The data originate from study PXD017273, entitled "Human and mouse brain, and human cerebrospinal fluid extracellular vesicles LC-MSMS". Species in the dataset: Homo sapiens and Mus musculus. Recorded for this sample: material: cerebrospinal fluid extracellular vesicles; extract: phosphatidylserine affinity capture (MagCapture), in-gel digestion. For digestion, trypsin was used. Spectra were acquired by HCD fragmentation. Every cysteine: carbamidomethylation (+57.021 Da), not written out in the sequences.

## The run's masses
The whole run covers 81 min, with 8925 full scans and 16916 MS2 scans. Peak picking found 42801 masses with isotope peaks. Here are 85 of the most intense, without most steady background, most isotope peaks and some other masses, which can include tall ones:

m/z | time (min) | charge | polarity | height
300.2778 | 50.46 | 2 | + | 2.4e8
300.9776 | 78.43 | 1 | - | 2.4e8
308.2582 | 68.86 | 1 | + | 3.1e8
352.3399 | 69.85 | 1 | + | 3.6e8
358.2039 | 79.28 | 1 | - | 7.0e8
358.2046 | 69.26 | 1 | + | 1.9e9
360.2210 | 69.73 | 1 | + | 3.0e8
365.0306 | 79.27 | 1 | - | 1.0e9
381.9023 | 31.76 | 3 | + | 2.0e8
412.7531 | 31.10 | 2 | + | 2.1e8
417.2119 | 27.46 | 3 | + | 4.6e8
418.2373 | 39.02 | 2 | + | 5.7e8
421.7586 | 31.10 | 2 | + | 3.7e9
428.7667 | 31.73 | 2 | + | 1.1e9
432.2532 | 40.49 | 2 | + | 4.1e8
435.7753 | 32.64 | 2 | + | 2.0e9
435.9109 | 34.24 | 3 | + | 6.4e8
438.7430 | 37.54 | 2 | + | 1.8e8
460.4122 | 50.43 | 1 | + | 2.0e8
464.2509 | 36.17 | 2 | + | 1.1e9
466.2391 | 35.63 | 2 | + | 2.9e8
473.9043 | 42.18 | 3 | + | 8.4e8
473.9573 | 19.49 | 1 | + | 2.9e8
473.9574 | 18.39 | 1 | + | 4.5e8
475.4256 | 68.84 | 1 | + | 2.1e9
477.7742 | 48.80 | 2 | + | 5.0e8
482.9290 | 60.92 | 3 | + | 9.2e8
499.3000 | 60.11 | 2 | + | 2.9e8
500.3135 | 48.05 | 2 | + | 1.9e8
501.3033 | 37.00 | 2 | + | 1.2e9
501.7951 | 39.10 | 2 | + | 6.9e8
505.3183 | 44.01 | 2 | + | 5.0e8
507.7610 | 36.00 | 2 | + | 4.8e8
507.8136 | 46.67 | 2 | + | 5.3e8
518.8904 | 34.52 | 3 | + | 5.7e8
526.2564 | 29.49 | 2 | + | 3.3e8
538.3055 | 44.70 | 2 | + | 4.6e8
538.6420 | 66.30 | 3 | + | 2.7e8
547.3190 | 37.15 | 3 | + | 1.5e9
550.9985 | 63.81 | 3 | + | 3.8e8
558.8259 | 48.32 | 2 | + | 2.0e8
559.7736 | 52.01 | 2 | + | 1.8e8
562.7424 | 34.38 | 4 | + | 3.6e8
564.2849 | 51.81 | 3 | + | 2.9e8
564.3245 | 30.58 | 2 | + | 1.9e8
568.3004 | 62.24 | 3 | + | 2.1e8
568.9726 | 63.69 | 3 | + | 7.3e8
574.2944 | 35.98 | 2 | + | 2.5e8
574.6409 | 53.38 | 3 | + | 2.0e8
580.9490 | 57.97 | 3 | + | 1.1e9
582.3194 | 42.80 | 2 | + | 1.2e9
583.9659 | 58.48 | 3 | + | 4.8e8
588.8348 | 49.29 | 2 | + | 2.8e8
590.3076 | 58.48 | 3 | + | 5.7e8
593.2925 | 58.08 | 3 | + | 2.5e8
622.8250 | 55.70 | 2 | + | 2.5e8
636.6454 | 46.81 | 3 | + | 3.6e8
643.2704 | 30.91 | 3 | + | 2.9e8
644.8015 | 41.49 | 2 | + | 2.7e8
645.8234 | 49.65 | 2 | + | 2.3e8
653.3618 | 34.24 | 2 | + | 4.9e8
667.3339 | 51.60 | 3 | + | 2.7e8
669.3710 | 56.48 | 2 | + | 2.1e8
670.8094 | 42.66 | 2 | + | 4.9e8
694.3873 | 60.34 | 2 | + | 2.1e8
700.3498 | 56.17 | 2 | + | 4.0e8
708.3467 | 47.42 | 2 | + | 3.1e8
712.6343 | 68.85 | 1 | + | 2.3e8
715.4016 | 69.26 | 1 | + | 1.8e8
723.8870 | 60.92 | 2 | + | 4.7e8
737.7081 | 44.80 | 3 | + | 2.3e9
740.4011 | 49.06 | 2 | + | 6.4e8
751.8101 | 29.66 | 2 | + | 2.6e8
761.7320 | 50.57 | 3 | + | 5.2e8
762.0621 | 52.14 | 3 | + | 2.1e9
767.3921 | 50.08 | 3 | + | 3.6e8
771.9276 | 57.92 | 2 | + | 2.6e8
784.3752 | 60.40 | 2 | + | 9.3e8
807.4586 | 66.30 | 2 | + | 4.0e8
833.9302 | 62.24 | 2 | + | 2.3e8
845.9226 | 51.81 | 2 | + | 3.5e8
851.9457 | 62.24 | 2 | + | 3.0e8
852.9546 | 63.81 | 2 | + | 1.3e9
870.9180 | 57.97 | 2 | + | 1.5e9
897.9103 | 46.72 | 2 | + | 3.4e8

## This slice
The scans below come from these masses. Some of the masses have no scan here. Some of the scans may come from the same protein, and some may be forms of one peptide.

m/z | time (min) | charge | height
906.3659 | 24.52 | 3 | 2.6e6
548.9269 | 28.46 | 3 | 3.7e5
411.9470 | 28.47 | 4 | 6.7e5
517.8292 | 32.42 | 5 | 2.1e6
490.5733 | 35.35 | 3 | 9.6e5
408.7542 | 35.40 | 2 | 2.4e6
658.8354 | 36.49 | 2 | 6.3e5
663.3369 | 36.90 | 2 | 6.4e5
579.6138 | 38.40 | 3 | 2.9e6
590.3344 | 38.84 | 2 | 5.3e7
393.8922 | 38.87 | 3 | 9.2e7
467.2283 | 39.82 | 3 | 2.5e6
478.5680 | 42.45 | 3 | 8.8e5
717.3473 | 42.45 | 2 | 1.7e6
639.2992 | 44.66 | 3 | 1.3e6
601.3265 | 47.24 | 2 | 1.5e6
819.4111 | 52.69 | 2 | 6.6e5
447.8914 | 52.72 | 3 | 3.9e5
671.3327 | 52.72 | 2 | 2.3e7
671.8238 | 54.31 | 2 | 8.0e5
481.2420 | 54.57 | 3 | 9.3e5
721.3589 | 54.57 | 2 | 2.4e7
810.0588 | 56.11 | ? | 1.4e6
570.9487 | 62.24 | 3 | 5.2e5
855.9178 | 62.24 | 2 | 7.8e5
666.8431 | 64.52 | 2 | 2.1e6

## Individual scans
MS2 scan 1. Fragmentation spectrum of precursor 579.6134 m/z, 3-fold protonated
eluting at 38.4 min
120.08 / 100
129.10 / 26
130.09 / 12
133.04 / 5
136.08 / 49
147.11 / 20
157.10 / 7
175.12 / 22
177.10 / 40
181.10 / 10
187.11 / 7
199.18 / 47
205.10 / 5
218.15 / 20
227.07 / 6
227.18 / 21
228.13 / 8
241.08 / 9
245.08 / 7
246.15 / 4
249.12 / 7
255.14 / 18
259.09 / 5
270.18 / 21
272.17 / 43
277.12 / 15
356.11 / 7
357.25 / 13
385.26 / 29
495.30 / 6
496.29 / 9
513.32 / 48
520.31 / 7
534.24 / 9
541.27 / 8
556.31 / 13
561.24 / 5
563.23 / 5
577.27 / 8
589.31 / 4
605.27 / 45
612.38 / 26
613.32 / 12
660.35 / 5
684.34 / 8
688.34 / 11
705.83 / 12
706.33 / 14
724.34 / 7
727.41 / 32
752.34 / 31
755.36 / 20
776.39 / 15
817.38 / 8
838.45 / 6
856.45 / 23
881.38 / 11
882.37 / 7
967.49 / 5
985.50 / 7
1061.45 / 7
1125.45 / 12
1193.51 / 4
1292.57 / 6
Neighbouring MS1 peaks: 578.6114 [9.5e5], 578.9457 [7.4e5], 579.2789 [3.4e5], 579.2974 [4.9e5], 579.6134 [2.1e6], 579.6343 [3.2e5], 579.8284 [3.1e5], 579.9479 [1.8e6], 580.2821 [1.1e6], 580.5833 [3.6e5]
Assignment: M[Oxidation]RETAFEEDVQLPR
Estimated probability: 99%
Protein: G-protein coupled receptor family C group 5 member B (GPRC5B, Q9NZH0)
Fragment ions: Imm-F = 120.08; y4 = 513.32; b5 = 605.27; y2 = 272.17; y6 = 727.41; b6 = 752.34; y3 = 385.26; y5 = 612.38; y7 = 856.45; y1 = 175.12; y2-NH3 = 255.14; internal-FE = 277.12; b9 = 1125.45; b7 = 881.38; b6-CH4SO = 688.34; internal-EE-H2O = 241.08; y4-NH3 = 496.29; b4 = 534.24; b5-CH4SO = 541.27; a5 = 577.27; b7-CH4SO = 817.38; internal-VQ = 228.13; y8 = 985.50; b9-CH4SO = 1061.45; a6 = 724.34; internal-FE-CO = 249.12; internal-ED = 245.08; internal-ED-H2O = 227.07; y7-H2O = 838.45; y4-H2O = 495.30; internal-EE = 259.09; y8-H2O = 967.49; b9(2+) = 563.23

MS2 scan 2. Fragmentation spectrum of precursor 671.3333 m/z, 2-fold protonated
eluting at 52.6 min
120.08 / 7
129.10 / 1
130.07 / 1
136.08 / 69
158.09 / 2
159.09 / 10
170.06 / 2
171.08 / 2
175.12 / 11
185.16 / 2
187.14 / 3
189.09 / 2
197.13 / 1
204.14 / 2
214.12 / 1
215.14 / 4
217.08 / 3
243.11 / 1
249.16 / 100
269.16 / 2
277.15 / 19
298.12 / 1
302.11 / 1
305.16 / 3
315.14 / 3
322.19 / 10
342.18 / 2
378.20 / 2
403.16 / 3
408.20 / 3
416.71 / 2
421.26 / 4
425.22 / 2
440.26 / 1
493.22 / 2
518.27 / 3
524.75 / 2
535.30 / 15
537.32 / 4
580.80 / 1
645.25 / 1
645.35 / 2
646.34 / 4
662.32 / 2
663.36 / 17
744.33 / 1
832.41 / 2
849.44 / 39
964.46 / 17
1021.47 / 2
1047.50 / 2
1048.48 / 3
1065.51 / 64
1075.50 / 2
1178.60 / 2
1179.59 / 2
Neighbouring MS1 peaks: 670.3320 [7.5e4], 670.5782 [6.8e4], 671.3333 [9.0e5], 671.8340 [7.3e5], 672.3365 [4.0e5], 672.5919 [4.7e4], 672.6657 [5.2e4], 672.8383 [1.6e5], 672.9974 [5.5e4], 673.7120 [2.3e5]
Assignment: YITDWQNVFR
Estimated probability: 99%
Protein: Programmed cell death protein 6 (PDCD6, O75340)
Fragment ions: a2 = 249.16; Imm-Y = 136.08; y8 = 1065.51; y6 = 849.44; b2 = 277.15; y7 = 964.46; y5 = 663.36; y4 = 535.30; y1 = 175.12; Imm-W = 159.09; y2 = 322.19; Imm-F = 120.08; y3 = 421.26; y5-NH3 = 646.34; internal-IT = 215.14; y4-NH3 = 518.27; internal-TDW = 403.16; y8-NH3 = 1048.48; internal-TD = 217.08; internal-IT-CO = 187.14; internal-WQ = 315.14; y2-NH3 = 305.16; y8-H2O = 1047.50; b4 = 493.22; y9 isotope = 1179.59; y9 = 1178.60; y6-NH3 = 832.41; internal-TD-CO = 189.09; y6(2+) = 425.22; precursor-H2O(2+) = 662.32; y1-NH3 = 158.09; y8-NH3(2+) = 524.75; b3 = 378.20; internal-QNV = 342.18; y6-NH3(2+) = 416.71; internal-IT-H2O = 197.13; y9-H2O(2+) = 580.80; internal-DW = 302.11; internal-QN = 243.11; internal-NV = 214.12

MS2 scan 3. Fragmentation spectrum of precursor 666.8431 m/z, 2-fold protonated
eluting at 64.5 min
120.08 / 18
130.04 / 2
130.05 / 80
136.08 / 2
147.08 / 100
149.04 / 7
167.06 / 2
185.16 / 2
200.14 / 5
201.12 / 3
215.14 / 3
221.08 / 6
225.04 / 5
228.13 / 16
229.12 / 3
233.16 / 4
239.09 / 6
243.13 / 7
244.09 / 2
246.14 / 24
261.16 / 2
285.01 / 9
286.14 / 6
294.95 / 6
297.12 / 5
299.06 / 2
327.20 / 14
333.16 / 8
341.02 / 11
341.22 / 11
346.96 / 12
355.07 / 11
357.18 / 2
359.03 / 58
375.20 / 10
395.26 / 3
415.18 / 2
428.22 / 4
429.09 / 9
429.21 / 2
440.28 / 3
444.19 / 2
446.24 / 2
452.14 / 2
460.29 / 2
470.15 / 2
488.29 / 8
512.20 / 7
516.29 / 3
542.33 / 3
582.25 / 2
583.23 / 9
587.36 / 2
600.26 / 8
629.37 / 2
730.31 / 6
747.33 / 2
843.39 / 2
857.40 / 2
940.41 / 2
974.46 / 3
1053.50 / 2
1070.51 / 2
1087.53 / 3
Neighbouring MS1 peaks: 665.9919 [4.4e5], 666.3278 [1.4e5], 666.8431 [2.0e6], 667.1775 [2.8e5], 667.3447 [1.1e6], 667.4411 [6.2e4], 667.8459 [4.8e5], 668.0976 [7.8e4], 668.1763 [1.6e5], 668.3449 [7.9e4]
Assignment: no peptide assigned

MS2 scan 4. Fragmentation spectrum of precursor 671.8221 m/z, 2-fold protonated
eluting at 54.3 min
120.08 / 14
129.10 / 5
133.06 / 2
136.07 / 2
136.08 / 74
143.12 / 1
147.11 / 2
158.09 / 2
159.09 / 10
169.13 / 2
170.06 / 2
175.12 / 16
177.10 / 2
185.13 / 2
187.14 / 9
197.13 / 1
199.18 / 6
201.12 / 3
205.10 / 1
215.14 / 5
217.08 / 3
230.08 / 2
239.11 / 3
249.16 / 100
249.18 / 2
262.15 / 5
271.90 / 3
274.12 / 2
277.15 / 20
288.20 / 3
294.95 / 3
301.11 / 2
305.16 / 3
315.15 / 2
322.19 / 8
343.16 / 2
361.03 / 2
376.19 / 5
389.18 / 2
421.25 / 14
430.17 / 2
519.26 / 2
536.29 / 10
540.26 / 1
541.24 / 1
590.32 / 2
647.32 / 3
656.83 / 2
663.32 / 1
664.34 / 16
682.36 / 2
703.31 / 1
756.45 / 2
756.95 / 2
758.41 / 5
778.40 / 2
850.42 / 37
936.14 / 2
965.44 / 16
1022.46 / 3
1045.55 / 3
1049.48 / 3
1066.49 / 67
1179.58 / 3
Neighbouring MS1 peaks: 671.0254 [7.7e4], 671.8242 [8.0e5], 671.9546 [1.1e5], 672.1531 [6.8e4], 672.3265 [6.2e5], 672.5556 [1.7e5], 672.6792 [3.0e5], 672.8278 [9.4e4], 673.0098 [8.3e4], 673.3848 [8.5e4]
Relative to scan 2, this peptide measures about 0.98 Da heavier. Shared peaks include scan 2's b2, y1, y2 and y3. Moved by the same mass: scan 2's y4 to 536.29, y5 to 664.34, y6 to 850.42, y7 to 965.44, y8 to 1066.49.
Assignment: YITDWQN[Deamidated]VFR
Estimated probability: 99%
Protein: Programmed cell death protein 6 (PDCD6, O75340)
Fragment ions: a2 = 249.16; Imm-Y = 136.08; y8 = 1066.49; y6 = 850.42; b2 = 277.15; y5 = 664.34; y7 = 965.44; y1 = 175.12; Imm-F = 120.08; y3 = 421.25; y4 = 536.29; Imm-W = 159.09; internal-IT-CO = 187.14; y2 = 322.19; internal-IT = 215.14; internal-TD = 217.08; y2-NH3 = 305.16; y5-NH3 = 647.32; y8-NH3 = 1049.48; y9 = 1179.58; y1-NH3 = 158.09; internal-QN[Deamidated]V = 343.16; internal-DWQ = 430.17; internal-WQ = 315.15; internal-IT-H2O = 197.13; precursor-NH3(2+) = 663.32

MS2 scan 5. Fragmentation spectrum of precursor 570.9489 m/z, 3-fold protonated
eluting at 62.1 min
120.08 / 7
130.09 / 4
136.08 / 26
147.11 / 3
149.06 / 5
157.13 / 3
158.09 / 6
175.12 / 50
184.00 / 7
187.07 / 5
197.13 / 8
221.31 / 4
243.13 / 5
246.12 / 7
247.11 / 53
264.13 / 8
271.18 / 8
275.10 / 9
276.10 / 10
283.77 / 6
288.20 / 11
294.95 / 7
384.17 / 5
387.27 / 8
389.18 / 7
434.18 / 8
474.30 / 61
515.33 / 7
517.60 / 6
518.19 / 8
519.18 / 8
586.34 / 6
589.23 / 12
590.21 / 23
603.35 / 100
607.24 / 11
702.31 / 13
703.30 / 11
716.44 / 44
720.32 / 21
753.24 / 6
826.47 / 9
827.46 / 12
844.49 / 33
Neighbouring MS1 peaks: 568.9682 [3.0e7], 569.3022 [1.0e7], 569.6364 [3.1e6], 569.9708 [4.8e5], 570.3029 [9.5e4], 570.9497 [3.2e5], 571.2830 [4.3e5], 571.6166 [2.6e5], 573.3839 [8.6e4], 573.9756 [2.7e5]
Assignment: QYEDALM[Oxidation]QLESVLR
Estimated probability: 99%
Protein: Cytochrome P450 20A1 (CYP20A1, Q6UW02)
Fragment ions: y5 = 603.35; y4 = 474.30; y1 = 175.12; y6 = 716.44; y7 = 844.49; Imm-Y = 136.08; b5-NH3 = 590.21; b6 = 720.32; b6-H2O = 702.31; b5-H2O = 589.23; y7-NH3 = 827.46; b5 = 607.24; y2 = 288.20; b6-NH3 = 703.30; internal-M[Oxidation]Q = 276.10; b2-NH3 = 275.10; y7-H2O = 826.47; y3 = 387.27; b4-H2O = 518.19; a2 = 264.13; b4-NH3 = 519.18; y2-NH3 = 271.18; y1-NH3 = 158.09; internal-DA = 187.07; internal-LE = 243.13

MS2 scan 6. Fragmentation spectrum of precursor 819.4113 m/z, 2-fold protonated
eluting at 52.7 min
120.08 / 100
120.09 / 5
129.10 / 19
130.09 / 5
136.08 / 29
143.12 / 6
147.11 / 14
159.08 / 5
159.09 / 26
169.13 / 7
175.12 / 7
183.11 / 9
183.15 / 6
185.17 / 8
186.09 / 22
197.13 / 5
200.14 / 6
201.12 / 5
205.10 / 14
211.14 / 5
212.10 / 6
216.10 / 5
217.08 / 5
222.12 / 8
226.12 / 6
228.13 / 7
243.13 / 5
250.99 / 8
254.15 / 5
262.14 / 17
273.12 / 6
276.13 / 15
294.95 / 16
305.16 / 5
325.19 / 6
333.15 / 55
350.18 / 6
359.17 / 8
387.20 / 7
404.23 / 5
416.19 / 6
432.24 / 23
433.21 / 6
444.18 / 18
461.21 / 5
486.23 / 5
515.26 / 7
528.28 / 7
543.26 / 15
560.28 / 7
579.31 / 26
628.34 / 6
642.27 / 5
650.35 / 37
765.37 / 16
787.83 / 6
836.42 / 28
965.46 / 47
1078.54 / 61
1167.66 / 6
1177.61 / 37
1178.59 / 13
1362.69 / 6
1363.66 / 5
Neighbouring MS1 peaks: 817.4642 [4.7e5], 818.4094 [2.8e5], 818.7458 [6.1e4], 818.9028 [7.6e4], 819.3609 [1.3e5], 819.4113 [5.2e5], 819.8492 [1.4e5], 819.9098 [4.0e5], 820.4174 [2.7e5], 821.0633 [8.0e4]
Assignment: GAFGQVIEADAFGIDK
Estimated probability: 99%
Protein: Vascular endothelial growth factor receptor 2 (KDR, P35968)
Fragment ions: Imm-F = 120.08; y10 = 1078.54; b4 = 333.15; y9 = 965.46; y6 = 650.35; y11 = 1177.61; y8 = 836.42; y5 = 579.31; y4 = 432.24; internal-GQ = 186.09; y1-H2O = 129.10; b5-NH3 = 444.18; y2 = 262.14; y7 = 765.37; b3 = 276.13; b6-NH3 = 543.26; internal-FG = 205.10; y1 = 147.11; b6 = 560.28; internal-QV = 228.13; internal-QV-CO = 200.14; y13 = 1362.69; internal-FGID = 433.21; a4 = 305.16; b5 = 461.21; y1-NH3 = 130.09; internal-IE = 243.13

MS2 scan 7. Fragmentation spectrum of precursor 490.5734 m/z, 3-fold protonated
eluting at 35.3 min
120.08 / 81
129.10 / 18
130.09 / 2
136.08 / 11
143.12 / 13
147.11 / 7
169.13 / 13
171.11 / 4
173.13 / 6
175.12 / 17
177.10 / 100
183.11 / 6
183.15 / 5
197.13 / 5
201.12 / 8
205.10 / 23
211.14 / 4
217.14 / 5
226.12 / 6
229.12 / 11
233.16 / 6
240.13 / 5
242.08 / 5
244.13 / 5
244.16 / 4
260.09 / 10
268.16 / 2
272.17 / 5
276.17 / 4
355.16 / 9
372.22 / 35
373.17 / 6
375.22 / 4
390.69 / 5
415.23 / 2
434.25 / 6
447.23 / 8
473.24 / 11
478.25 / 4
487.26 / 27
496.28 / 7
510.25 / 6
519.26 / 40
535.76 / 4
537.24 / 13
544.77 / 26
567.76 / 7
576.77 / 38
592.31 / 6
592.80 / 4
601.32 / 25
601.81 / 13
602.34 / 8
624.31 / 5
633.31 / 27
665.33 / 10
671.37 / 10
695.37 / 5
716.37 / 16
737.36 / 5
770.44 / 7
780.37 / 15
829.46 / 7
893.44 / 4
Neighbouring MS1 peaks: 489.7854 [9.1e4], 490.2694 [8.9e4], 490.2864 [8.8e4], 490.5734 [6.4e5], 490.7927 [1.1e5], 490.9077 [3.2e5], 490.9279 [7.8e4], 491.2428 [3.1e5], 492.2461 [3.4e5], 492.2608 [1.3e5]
Assignment: GFLDGSLDKNM[Oxidation]TR
Estimated probability: 99%
Protein: Cytochrome P450 20A1 (CYP20A1, Q6UW02)
Fragment ions: a2 = 177.10; Imm-F = 120.08; y9(2+) = 519.26; y10(2+) = 576.77; y9-CH4SO(2+) = 487.26; y11(2+) = 633.31; y10-CH4SO(2+) = 544.77; b2 = 205.10; y1 = 175.12; y6-CH4SO = 716.37; y6 = 780.37; y4 = 537.24; y4-CH4SO = 473.24; internal-LD = 229.12; y5 = 665.33; internal-DGS = 260.09; internal-SL = 201.12; y7(2+) = 447.23; y7-CH4SO = 829.46; y10-H2O(2+) = 567.76; internal-SL-CO = 173.13; y9-H2O(2+) = 510.25; internal-SL-H2O = 183.11; internal-LDGS = 373.17; internal-DK = 244.13; y6(2+) = 390.69; internal-DGS-H2O = 242.08; y11-H2O(2+) = 624.31; y2 = 276.17; y7 = 893.44; y7-CH4SO(2+) = 415.23

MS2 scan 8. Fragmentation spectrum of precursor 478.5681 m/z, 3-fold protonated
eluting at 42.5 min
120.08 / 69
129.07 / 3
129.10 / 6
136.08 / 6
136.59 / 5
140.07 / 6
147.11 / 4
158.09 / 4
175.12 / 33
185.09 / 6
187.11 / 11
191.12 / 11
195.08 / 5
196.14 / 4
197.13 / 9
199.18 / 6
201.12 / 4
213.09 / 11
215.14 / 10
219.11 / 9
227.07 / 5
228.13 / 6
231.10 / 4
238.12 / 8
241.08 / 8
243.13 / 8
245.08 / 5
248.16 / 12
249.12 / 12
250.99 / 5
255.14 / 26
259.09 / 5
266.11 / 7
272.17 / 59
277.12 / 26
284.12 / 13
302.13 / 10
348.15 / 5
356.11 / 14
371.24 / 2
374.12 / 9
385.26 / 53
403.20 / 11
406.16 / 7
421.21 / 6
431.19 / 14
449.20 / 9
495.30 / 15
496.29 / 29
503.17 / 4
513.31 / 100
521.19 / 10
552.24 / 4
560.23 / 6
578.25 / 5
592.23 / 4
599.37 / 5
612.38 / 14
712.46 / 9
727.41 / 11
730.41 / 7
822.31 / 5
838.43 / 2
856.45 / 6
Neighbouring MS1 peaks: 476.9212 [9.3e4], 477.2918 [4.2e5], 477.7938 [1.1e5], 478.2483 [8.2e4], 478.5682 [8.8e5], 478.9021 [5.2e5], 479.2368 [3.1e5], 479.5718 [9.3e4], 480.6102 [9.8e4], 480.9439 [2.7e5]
Compared with scan 1, this peptide measures about 303.14 Da lighter. The peaks in common include scan 1's y1, y2, y3, y4, y5, y6 and y7. Shifted by that mass: scan 1's b4 to 231.10 (b2 here), b5 to 302.13 (b3 here), b6 to 449.20 (b4 here), b7 to 578.25 (b5 here), b9 to 822.31 (b7 here).
Assignment: ETAFEEDVQLPR
Estimated probability: 99%
Protein: G-protein coupled receptor family C group 5 member B (GPRC5B, Q9NZH0)
Fragment ions: y4 = 513.31; Imm-F = 120.08; y2 = 272.17; y3 = 385.26; y1 = 175.12; y4-NH3 = 496.29; y2-NH3 = 255.14; internal-FE = 277.12; y4-H2O = 495.30; b4-H2O = 431.19; y5 = 612.38; internal-EED-H2O = 356.11; b3-H2O = 284.12; internal-FE-CO = 249.12; y6 = 727.41; internal-AF-CO = 191.12; b2-H2O = 213.09; b3 = 302.13; internal-FEED = 521.19; internal-EED = 374.12; b4 = 449.20; internal-AF = 219.11; internal-EE-H2O = 241.08; internal-FEE = 406.16; a4 = 421.21; y7 = 856.45; b5-H2O = 560.23; internal-VQ = 228.13; internal-EE = 259.09; internal-ED-H2O = 227.07; internal-AFE = 348.15; internal-ED = 245.08; b5 = 578.25; b7 = 822.31; y2(2+) = 136.59; b2 = 231.10; y1-NH3 = 158.09; y7-H2O = 838.43

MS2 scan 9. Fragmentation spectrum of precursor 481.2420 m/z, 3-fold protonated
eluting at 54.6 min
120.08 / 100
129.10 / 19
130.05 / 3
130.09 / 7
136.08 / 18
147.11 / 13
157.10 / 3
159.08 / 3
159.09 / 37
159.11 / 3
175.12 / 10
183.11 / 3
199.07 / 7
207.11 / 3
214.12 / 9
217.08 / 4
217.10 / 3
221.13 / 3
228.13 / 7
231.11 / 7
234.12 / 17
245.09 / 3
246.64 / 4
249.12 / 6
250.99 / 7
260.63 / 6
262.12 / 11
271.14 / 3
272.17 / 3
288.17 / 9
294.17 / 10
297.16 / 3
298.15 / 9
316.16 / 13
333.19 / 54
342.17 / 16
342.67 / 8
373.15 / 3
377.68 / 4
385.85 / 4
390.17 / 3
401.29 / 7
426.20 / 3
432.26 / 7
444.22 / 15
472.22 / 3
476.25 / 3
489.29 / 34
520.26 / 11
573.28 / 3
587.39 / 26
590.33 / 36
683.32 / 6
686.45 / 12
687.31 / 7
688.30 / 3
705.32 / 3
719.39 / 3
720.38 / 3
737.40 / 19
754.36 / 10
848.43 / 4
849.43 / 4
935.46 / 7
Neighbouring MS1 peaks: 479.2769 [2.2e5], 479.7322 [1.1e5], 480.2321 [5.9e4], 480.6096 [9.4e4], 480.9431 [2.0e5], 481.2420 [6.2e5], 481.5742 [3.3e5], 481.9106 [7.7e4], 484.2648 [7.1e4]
Assignment: AGVNFSEFTGVWK
Estimated probability: 99%
Protein: Programmed cell death protein 6 (PDCD6, O75340)
Fragment ions: Imm-F = 120.08; y2 = 333.19; Imm-W = 159.09; y5 = 590.33; y1-H2O = 129.10; y6 = 737.40; internal-NF-CO = 234.12; internal-TGVW = 444.22; y2-NH3 = 316.16; y1 = 147.11; internal-NF = 262.12; internal-VN = 214.12; y3 = 432.26; b3 = 228.13; internal-SE-H2O = 199.07; b7-H2O = 687.31; internal-FT-H2O = 231.11; y8-H2O = 935.46; y1-NH3 = 130.09; internal-FT = 249.12; internal-SE = 217.08; y7-H2O isotope = 849.43; y7-H2O = 848.43; y6-H2O = 719.39; b7 = 705.32; internal-GV = 157.10; internal-GVN = 271.14; internal-FT-CO = 221.13; b5-NH3 = 472.22; internal-TG = 159.08
Probable co-eluting peptide: RHPEYAVSVLLR, charge 3, m/z 480.61; its peaks: y1 = 175.12; b2 = 294.17; y3 = 401.29; b4 = 520.26; y5 = 587.39; b5 = 683.32; y6 = 686.45; b6 = 754.36

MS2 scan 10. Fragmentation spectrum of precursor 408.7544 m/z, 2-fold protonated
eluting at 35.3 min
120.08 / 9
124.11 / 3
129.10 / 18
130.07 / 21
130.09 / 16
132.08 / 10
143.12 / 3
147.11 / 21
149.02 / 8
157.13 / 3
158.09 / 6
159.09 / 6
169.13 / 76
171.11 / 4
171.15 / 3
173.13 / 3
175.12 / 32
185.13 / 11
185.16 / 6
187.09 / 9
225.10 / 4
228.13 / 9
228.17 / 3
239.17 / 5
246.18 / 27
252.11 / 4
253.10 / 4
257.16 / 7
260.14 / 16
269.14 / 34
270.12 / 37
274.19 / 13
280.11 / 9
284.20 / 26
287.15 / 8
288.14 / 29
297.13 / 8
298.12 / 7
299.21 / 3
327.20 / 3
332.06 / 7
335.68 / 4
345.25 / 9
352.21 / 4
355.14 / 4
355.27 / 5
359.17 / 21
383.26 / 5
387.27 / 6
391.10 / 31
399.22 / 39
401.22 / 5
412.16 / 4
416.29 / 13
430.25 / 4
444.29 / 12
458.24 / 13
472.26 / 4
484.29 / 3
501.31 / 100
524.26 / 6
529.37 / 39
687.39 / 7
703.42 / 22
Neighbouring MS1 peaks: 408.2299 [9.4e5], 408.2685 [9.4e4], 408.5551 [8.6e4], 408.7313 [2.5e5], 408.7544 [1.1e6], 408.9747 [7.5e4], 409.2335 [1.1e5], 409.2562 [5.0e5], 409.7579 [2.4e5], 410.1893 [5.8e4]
Assignment: no peptide assigned

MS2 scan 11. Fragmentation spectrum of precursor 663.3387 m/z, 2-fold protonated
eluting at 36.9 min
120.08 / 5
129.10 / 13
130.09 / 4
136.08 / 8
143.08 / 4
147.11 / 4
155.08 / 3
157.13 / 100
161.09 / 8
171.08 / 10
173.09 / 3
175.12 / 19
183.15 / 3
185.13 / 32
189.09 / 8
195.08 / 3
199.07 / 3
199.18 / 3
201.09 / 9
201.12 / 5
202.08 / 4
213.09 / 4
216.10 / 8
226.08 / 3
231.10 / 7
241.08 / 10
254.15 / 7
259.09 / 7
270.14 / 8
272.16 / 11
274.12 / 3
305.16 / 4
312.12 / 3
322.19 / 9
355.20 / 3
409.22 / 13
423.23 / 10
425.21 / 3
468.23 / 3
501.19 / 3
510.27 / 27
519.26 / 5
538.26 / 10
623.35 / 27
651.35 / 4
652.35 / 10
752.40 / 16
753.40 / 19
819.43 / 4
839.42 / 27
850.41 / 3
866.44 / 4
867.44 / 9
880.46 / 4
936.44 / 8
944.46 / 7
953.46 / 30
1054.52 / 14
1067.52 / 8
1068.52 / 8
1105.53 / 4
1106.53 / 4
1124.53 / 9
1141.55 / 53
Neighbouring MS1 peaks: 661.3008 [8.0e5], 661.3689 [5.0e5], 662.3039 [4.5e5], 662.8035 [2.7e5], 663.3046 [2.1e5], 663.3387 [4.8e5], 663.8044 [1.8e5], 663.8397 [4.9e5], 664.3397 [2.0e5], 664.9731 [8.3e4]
Assignment: AISTNSELSTFR
Estimated probability: 95%
Protein: Collectin-12 (COLEC12, Q5KU26)
Fragment ions: a2 = 157.13; y10 = 1141.55; b2 = 185.13; y8 = 953.46; y7 = 839.42; y4 = 510.27; y5 = 623.35; y1 = 175.12; y6 = 752.40; y9 = 1054.52; b3 = 272.16; internal-ST-H2O = 171.08; y3 = 423.23; y2 = 322.19; y10-NH3 = 1124.53; internal-ST = 189.09; y8-NH3 = 936.44; internal-TN = 216.10; internal-ST-CO = 161.09; b3-H2O = 254.15; Imm-F = 120.08; internal-IS = 201.12; y2-NH3 = 305.16; internal-NS = 202.08; y8-H2O(2+) = 468.23; b4-H2O = 355.20

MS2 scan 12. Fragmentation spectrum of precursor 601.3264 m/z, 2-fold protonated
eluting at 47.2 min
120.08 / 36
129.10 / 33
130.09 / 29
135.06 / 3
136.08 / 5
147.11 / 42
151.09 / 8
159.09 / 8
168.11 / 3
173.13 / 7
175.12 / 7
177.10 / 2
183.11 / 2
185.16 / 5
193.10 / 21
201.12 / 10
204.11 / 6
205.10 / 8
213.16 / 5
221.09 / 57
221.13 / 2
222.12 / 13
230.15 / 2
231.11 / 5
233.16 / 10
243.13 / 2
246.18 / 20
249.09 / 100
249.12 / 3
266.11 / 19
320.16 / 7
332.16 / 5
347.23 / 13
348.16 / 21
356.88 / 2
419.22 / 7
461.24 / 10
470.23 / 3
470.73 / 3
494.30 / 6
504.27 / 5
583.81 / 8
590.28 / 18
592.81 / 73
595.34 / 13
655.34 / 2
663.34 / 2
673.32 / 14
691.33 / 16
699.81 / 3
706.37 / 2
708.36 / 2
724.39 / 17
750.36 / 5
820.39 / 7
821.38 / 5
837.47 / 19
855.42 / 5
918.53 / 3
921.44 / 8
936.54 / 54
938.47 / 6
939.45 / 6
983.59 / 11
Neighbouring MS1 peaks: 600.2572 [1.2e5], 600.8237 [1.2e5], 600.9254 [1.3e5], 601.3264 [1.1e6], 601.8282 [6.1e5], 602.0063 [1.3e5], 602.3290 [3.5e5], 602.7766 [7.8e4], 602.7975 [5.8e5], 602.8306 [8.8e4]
Assignment: KDVLETFTVK and a sodium ion in place of a proton (+21.982 Da), position not fixed by the fragments
Estimated probability: 90%
Protein: CD9 antigen (CD9, P21926)
Fragment ions: b2-NH3 = 249.09; precursor-NH3(2+) = 592.81; y8 = 936.54; y1 = 147.11; Imm-F = 120.08; y1-H2O = 129.10; y1-NH3 = 130.09; b3-NH3 = 348.16; y2 = 246.18; b2 = 266.11; y7 = 837.47; b5-NH3 = 590.28; y6 = 724.39; b6-NH3 = 691.33; y5 = 595.34; y3 = 347.23; b4-NH3 = 461.24; internal-TV = 201.12; internal-TV-CO = 173.13; b8-H2O = 938.47; y4 = 494.30; internal-VL = 213.16; internal-VL-CO = 185.16; b7 = 855.42; internal-TF-H2O = 231.11; y8-H2O = 918.53; b8-NH3(2+) isotope = 470.73; internal-TF = 249.12; b8-NH3(2+) = 470.23; internal-LE = 243.13; y6-H2O = 706.37; internal-TF-CO = 221.13; internal-TV-H2O = 183.11

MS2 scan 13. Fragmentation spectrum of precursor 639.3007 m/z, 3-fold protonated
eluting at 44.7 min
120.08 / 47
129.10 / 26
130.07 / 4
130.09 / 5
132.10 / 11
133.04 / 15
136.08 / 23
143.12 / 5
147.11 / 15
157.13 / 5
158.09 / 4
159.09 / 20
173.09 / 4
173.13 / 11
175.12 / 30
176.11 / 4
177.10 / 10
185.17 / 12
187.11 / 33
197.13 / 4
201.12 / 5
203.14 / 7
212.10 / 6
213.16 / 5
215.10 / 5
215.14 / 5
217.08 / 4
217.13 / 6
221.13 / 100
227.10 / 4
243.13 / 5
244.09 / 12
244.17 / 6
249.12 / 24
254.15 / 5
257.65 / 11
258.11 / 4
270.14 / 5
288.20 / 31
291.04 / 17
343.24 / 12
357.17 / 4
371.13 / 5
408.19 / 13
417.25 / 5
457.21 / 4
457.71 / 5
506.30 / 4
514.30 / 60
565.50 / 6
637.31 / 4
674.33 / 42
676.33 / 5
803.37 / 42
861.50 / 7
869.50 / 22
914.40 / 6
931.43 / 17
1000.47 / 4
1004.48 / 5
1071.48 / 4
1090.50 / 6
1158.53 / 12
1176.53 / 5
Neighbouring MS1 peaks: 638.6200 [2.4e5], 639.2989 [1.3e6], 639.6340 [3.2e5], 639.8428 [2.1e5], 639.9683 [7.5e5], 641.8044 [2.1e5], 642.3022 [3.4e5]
Assignment: TFSSLGFSGTQECPELR
Estimated probability: 99%
Protein: Cytochrome P450 20A1 (CYP20A1, Q6UW02)
Fragment ions: a2 = 221.13; y4 = 514.30; Imm-F = 120.08; y6 = 803.37; y5 = 674.33; y2 = 288.20; y1 = 175.12; b2 = 249.12; y7 = 931.43; Imm-C(cam) = 133.04; y10-H2O = 1158.53; y4(2+) = 257.65; internal-SL-CO = 173.13; y7-NH3 = 914.40; internal-SL = 201.12; internal-EL-CO = 215.14; internal-EL = 243.13; y10 = 1176.53; y3 = 417.25; y1-NH3 = 158.09; internal-QE = 258.11; y7-H2O(2+) = 457.21; internal-PE = 227.10; y9-H2O = 1071.48

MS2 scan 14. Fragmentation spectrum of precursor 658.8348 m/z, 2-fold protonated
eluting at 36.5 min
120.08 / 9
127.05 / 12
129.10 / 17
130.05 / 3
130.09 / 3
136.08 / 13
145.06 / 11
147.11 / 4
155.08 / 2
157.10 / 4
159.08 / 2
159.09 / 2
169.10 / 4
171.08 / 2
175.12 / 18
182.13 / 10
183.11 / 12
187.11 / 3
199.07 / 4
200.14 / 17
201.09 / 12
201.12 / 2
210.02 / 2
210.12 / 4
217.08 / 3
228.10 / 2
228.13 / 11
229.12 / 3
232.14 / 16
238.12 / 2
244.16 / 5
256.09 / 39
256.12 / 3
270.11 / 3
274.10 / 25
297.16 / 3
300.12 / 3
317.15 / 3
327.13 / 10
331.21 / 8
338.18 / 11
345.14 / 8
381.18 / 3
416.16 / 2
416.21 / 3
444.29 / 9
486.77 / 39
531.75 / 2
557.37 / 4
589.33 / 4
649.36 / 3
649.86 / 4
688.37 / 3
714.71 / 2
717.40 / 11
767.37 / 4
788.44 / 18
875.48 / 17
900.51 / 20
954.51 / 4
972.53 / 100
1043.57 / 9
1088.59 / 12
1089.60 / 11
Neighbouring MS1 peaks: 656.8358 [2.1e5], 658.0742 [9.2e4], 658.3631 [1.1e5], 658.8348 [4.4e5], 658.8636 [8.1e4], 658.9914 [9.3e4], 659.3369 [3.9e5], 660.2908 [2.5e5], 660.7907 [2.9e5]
Assignment: not identified

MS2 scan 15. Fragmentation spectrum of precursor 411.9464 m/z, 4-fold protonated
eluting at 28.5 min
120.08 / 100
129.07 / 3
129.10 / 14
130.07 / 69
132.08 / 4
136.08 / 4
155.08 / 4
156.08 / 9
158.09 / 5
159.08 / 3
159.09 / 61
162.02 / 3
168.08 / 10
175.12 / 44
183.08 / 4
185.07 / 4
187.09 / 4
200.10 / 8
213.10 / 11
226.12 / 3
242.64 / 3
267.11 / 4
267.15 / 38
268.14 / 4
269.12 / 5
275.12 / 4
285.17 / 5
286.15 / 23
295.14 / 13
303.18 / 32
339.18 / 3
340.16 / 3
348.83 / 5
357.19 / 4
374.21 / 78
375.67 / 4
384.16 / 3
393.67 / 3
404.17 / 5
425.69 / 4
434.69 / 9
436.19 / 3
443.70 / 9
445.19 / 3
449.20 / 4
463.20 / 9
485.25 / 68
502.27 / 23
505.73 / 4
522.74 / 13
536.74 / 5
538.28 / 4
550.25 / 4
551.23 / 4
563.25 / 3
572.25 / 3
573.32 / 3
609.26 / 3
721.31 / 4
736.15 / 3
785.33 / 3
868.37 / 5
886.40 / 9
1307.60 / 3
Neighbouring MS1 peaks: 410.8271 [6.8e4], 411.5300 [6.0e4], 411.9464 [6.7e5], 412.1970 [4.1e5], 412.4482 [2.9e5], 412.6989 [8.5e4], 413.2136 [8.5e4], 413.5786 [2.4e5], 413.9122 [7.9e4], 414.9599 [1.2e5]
Assignment: FFEHHSTWAQAQR
Estimated probability: 99%
Protein: C-type mannose receptor 2 (MRC2, Q9UBG0)
Fragment ions: Imm-F = 120.08; y3 = 374.21; y4-NH3 = 485.25; Imm-W = 159.09; y1 = 175.12; a2 = 267.15; y2 = 303.18; y2-NH3 = 286.15; y4 = 502.27; b2 = 295.14; b7-H2O(2+) = 434.69; b7(2+) = 443.70; internal-AQ = 200.10; b7-H2O = 868.37; b8(2+) = 536.74; y2-H2O = 285.17; internal-EHH = 404.17; y1-NH3 = 158.09; internal-HH = 275.12; internal-EH = 267.11; internal-FEHH = 551.23; y3-NH3 = 357.19; b9(2+) = 572.25; b9-H2O(2+) = 563.25; b6-H2O(2+) = 384.16; b6 = 785.33

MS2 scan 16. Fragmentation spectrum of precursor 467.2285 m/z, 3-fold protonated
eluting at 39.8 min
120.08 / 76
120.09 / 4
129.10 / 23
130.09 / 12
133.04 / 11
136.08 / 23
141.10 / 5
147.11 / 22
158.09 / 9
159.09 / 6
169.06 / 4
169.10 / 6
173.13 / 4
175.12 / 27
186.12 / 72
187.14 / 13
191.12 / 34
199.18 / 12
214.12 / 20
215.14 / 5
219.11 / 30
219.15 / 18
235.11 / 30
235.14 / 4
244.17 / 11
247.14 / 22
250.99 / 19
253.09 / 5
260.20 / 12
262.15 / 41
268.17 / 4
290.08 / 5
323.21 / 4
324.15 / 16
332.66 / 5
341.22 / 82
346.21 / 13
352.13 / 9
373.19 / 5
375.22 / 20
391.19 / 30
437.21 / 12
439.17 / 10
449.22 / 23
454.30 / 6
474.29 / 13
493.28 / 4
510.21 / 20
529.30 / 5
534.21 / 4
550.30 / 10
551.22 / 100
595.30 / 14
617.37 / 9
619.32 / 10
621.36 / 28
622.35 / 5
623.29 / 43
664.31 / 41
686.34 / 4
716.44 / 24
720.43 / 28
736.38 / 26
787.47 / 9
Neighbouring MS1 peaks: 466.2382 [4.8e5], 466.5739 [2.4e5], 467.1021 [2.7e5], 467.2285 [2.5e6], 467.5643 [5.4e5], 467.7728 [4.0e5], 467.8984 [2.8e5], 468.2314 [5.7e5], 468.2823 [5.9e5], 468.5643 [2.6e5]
Assignment: WHDALLLCESR
Estimated probability: 90%
Protein: C-type mannose receptor 2 (MRC2, Q9UBG0)
Fragment ions: y4 = 551.22; b5 = 623.29; y2 = 262.15; y5 = 664.31; y3 = 391.19; y1 = 175.12; b6 = 736.38; b4 = 510.21; b2 = 324.15; a5 = 595.30; internal-HDAL = 437.21; Imm-C(cam) = 133.04; b3 = 439.17; y1-NH3 = 158.09; Imm-W = 159.09; y3-H2O = 373.19; y5(2+) = 332.66

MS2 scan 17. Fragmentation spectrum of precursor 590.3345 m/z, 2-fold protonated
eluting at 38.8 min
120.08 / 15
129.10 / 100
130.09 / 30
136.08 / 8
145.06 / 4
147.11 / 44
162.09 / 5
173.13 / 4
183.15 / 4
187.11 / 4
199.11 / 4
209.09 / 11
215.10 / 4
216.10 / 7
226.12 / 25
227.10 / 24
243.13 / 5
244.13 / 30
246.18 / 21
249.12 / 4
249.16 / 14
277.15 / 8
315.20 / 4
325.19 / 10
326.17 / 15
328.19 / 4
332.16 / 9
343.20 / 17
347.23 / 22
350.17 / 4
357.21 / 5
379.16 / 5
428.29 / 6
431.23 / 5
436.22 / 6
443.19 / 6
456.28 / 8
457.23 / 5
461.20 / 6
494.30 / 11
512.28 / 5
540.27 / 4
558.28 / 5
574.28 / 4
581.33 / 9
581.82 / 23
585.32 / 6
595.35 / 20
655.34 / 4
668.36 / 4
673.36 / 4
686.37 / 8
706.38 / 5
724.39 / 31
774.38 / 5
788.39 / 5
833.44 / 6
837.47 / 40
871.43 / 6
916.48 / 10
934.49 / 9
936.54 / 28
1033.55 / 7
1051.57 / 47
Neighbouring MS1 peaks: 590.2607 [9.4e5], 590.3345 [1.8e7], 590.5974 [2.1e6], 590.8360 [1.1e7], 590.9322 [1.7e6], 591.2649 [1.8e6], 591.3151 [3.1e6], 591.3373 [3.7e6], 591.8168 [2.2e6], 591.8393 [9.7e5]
Compared with scan 12, this peptide measures about 21.98 Da lighter. Recurring here: scan 12's y1, y2, y3, y4, y5, y6, y7 and y8. Moved by the same mass: scan 12's b2 to 244.13, b7 to 833.44.
Assignment: KDVLETFTVK
Estimated probability: 99%
Protein: CD9 antigen (CD9, P21926)
Fragment ions: y1-H2O = 129.10; y9 = 1051.57; y1 = 147.11; y7 = 837.47; y6 = 724.39; b2 = 244.13; y1-NH3 = 130.09; y8 = 936.54; b2-H2O = 226.12; b2-NH3 = 227.10; precursor-NH3(2+) = 581.82; y3 = 347.23; y2 = 246.18; y5 = 595.35; b3 = 343.20; b3-NH3 = 326.17; Imm-F = 120.08; y4 = 494.30; b3-H2O = 325.19; b8-H2O = 916.48; precursor-H2O(2+) = 581.33; internal-TFT-H2O = 332.16; b8 = 934.49; b4 = 456.28; b6 = 686.37; b9 = 1033.55; b7 = 833.44; a4 = 428.29; b5 = 585.32; y6-H2O = 706.38; internal-LE = 243.13; internal-DVLE = 457.23; internal-DV-CO = 187.11; internal-DVL = 328.19; a3 = 315.20; internal-DV = 215.10; b6-H2O = 668.36; internal-TF = 249.12; internal-TFT = 350.17

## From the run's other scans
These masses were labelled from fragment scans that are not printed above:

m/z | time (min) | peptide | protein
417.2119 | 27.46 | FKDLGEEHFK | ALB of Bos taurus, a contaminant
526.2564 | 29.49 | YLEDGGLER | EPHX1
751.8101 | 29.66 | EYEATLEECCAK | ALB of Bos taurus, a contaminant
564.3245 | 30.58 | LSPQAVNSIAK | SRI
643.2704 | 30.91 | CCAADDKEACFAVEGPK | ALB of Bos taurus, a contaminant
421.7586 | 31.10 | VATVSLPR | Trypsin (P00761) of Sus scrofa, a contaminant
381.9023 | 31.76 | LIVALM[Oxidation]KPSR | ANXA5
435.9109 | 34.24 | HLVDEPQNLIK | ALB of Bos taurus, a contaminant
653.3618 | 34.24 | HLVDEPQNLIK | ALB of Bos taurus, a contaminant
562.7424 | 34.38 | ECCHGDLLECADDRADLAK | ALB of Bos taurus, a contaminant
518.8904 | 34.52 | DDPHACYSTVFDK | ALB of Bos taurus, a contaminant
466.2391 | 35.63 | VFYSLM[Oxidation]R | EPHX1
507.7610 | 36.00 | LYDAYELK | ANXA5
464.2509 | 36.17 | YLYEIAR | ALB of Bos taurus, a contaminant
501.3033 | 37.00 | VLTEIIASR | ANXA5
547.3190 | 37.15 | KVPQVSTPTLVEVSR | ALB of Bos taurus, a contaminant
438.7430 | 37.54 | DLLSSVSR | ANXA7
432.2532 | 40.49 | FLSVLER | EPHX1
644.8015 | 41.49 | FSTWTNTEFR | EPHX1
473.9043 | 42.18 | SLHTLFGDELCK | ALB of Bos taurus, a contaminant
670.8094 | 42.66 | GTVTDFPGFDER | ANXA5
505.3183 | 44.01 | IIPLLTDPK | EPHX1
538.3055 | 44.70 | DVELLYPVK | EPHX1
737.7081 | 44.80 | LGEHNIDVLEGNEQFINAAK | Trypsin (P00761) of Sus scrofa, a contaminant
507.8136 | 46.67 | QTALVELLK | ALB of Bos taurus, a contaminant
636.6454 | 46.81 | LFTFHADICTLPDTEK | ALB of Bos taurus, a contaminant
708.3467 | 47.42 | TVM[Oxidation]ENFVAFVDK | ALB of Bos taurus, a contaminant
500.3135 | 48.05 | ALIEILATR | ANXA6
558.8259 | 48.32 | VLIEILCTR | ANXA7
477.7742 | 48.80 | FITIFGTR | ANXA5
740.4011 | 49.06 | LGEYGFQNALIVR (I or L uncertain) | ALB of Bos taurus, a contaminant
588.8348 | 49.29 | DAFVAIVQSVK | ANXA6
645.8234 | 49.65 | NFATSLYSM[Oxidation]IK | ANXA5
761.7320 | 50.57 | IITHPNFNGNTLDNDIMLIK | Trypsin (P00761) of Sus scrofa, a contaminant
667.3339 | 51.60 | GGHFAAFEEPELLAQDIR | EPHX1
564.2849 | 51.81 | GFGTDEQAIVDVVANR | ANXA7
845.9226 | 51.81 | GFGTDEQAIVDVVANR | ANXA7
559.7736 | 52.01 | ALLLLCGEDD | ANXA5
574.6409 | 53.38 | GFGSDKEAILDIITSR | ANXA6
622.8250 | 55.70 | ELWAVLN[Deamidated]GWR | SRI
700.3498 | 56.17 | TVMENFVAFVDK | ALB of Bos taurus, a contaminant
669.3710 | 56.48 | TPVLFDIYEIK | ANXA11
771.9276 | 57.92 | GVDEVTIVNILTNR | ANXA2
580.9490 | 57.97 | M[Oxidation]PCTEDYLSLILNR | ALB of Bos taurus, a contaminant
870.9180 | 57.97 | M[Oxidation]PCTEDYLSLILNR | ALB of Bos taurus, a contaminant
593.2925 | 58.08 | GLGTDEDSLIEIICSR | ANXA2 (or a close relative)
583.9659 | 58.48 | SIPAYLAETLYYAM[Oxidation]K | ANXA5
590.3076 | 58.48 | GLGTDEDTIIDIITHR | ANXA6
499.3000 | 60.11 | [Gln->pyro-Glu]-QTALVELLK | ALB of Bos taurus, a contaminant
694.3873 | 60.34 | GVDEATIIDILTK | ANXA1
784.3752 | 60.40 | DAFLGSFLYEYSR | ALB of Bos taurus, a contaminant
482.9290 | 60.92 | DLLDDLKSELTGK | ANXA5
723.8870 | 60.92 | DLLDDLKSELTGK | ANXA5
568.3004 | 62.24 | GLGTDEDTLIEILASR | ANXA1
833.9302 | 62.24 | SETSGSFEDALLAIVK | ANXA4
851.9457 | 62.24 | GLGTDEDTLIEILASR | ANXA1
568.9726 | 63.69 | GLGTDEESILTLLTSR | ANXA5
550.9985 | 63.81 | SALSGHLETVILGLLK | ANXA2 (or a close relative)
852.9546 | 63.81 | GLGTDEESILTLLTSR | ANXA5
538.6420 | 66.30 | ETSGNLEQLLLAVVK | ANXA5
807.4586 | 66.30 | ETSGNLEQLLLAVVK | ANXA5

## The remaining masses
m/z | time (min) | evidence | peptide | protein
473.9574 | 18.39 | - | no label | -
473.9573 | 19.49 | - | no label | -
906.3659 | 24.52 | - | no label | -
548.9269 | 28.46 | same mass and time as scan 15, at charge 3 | FFEHHSTWAQAQR | MRC2
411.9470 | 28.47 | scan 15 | FFEHHSTWAQAQR | MRC2
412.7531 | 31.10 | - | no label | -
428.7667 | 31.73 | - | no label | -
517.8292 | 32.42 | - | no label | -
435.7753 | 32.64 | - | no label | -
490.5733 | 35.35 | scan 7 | GFLDGSLDKNM[Oxidation]TR | CYP20A1
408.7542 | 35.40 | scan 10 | no label | -
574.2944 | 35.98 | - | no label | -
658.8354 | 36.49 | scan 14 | no label | -
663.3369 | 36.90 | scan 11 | AISTNSELSTFR | COLEC12
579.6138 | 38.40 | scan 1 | M[Oxidation]RETAFEEDVQLPR | GPRC5B
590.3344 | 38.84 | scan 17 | KDVLETFTVK | CD9
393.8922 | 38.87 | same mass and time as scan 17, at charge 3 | KDVLETFTVK | CD9
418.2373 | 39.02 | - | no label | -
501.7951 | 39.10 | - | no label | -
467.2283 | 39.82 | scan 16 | WHDALLLCESR | MRC2
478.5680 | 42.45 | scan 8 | ETAFEEDVQLPR | GPRC5B
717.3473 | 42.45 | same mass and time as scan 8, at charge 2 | ETAFEEDVQLPR | GPRC5B
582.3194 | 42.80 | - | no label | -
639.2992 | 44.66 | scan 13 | TFSSLGFSGTQECPELR | CYP20A1
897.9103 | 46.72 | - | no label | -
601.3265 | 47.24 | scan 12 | KDVLETFTVK with a sodium ion in place of a proton (+21.982 Da); the site is not settled | CD9
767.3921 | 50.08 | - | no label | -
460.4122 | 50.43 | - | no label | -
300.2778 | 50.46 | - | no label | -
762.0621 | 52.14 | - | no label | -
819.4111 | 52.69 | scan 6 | GAFGQVIEADAFGIDK | KDR
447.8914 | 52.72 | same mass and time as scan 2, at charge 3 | YITDWQNVFR | PDCD6
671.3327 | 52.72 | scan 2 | YITDWQNVFR | PDCD6
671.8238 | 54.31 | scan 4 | YITDWQN[Deamidated]VFR | PDCD6
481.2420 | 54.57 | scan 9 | AGVNFSEFTGVWK | PDCD6
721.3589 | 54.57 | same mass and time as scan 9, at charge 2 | AGVNFSEFTGVWK | PDCD6
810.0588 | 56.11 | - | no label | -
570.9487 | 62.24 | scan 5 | QYEDALM[Oxidation]QLESVLR | CYP20A1
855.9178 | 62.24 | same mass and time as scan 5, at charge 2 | QYEDALM[Oxidation]QLESVLR | CYP20A1
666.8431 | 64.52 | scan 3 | no label | -
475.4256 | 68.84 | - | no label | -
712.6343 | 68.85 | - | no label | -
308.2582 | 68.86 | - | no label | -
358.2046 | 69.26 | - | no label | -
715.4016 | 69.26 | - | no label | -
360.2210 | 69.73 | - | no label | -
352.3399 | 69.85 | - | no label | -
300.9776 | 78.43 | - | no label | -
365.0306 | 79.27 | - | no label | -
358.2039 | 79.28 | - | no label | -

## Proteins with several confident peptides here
- Scans 1 and 8: 2 peptides of G-protein coupled receptor family C group 5 member B (GPRC5B, Q9NZH0). These scans cover residues 315-328 of its 403 residues.
- Scans 2, 4 and 9: 2 peptides of Programmed cell death protein 6 (PDCD6, O75340). These scans cover residues 78-100 of its 191 residues.
- Scans 5, 7 and 13: 3 peptides of Cytochrome P450 20A1 (CYP20A1, Q6UW02). These scans cover residues 208-220, 223-236 and 397-413 of its 462 residues.
- Scans 15 and 16: 2 peptides of C-type mannose receptor 2 (MRC2, Q9UBG0). These scans cover residues 839-851 and 1146-1156 of its 1479 residues.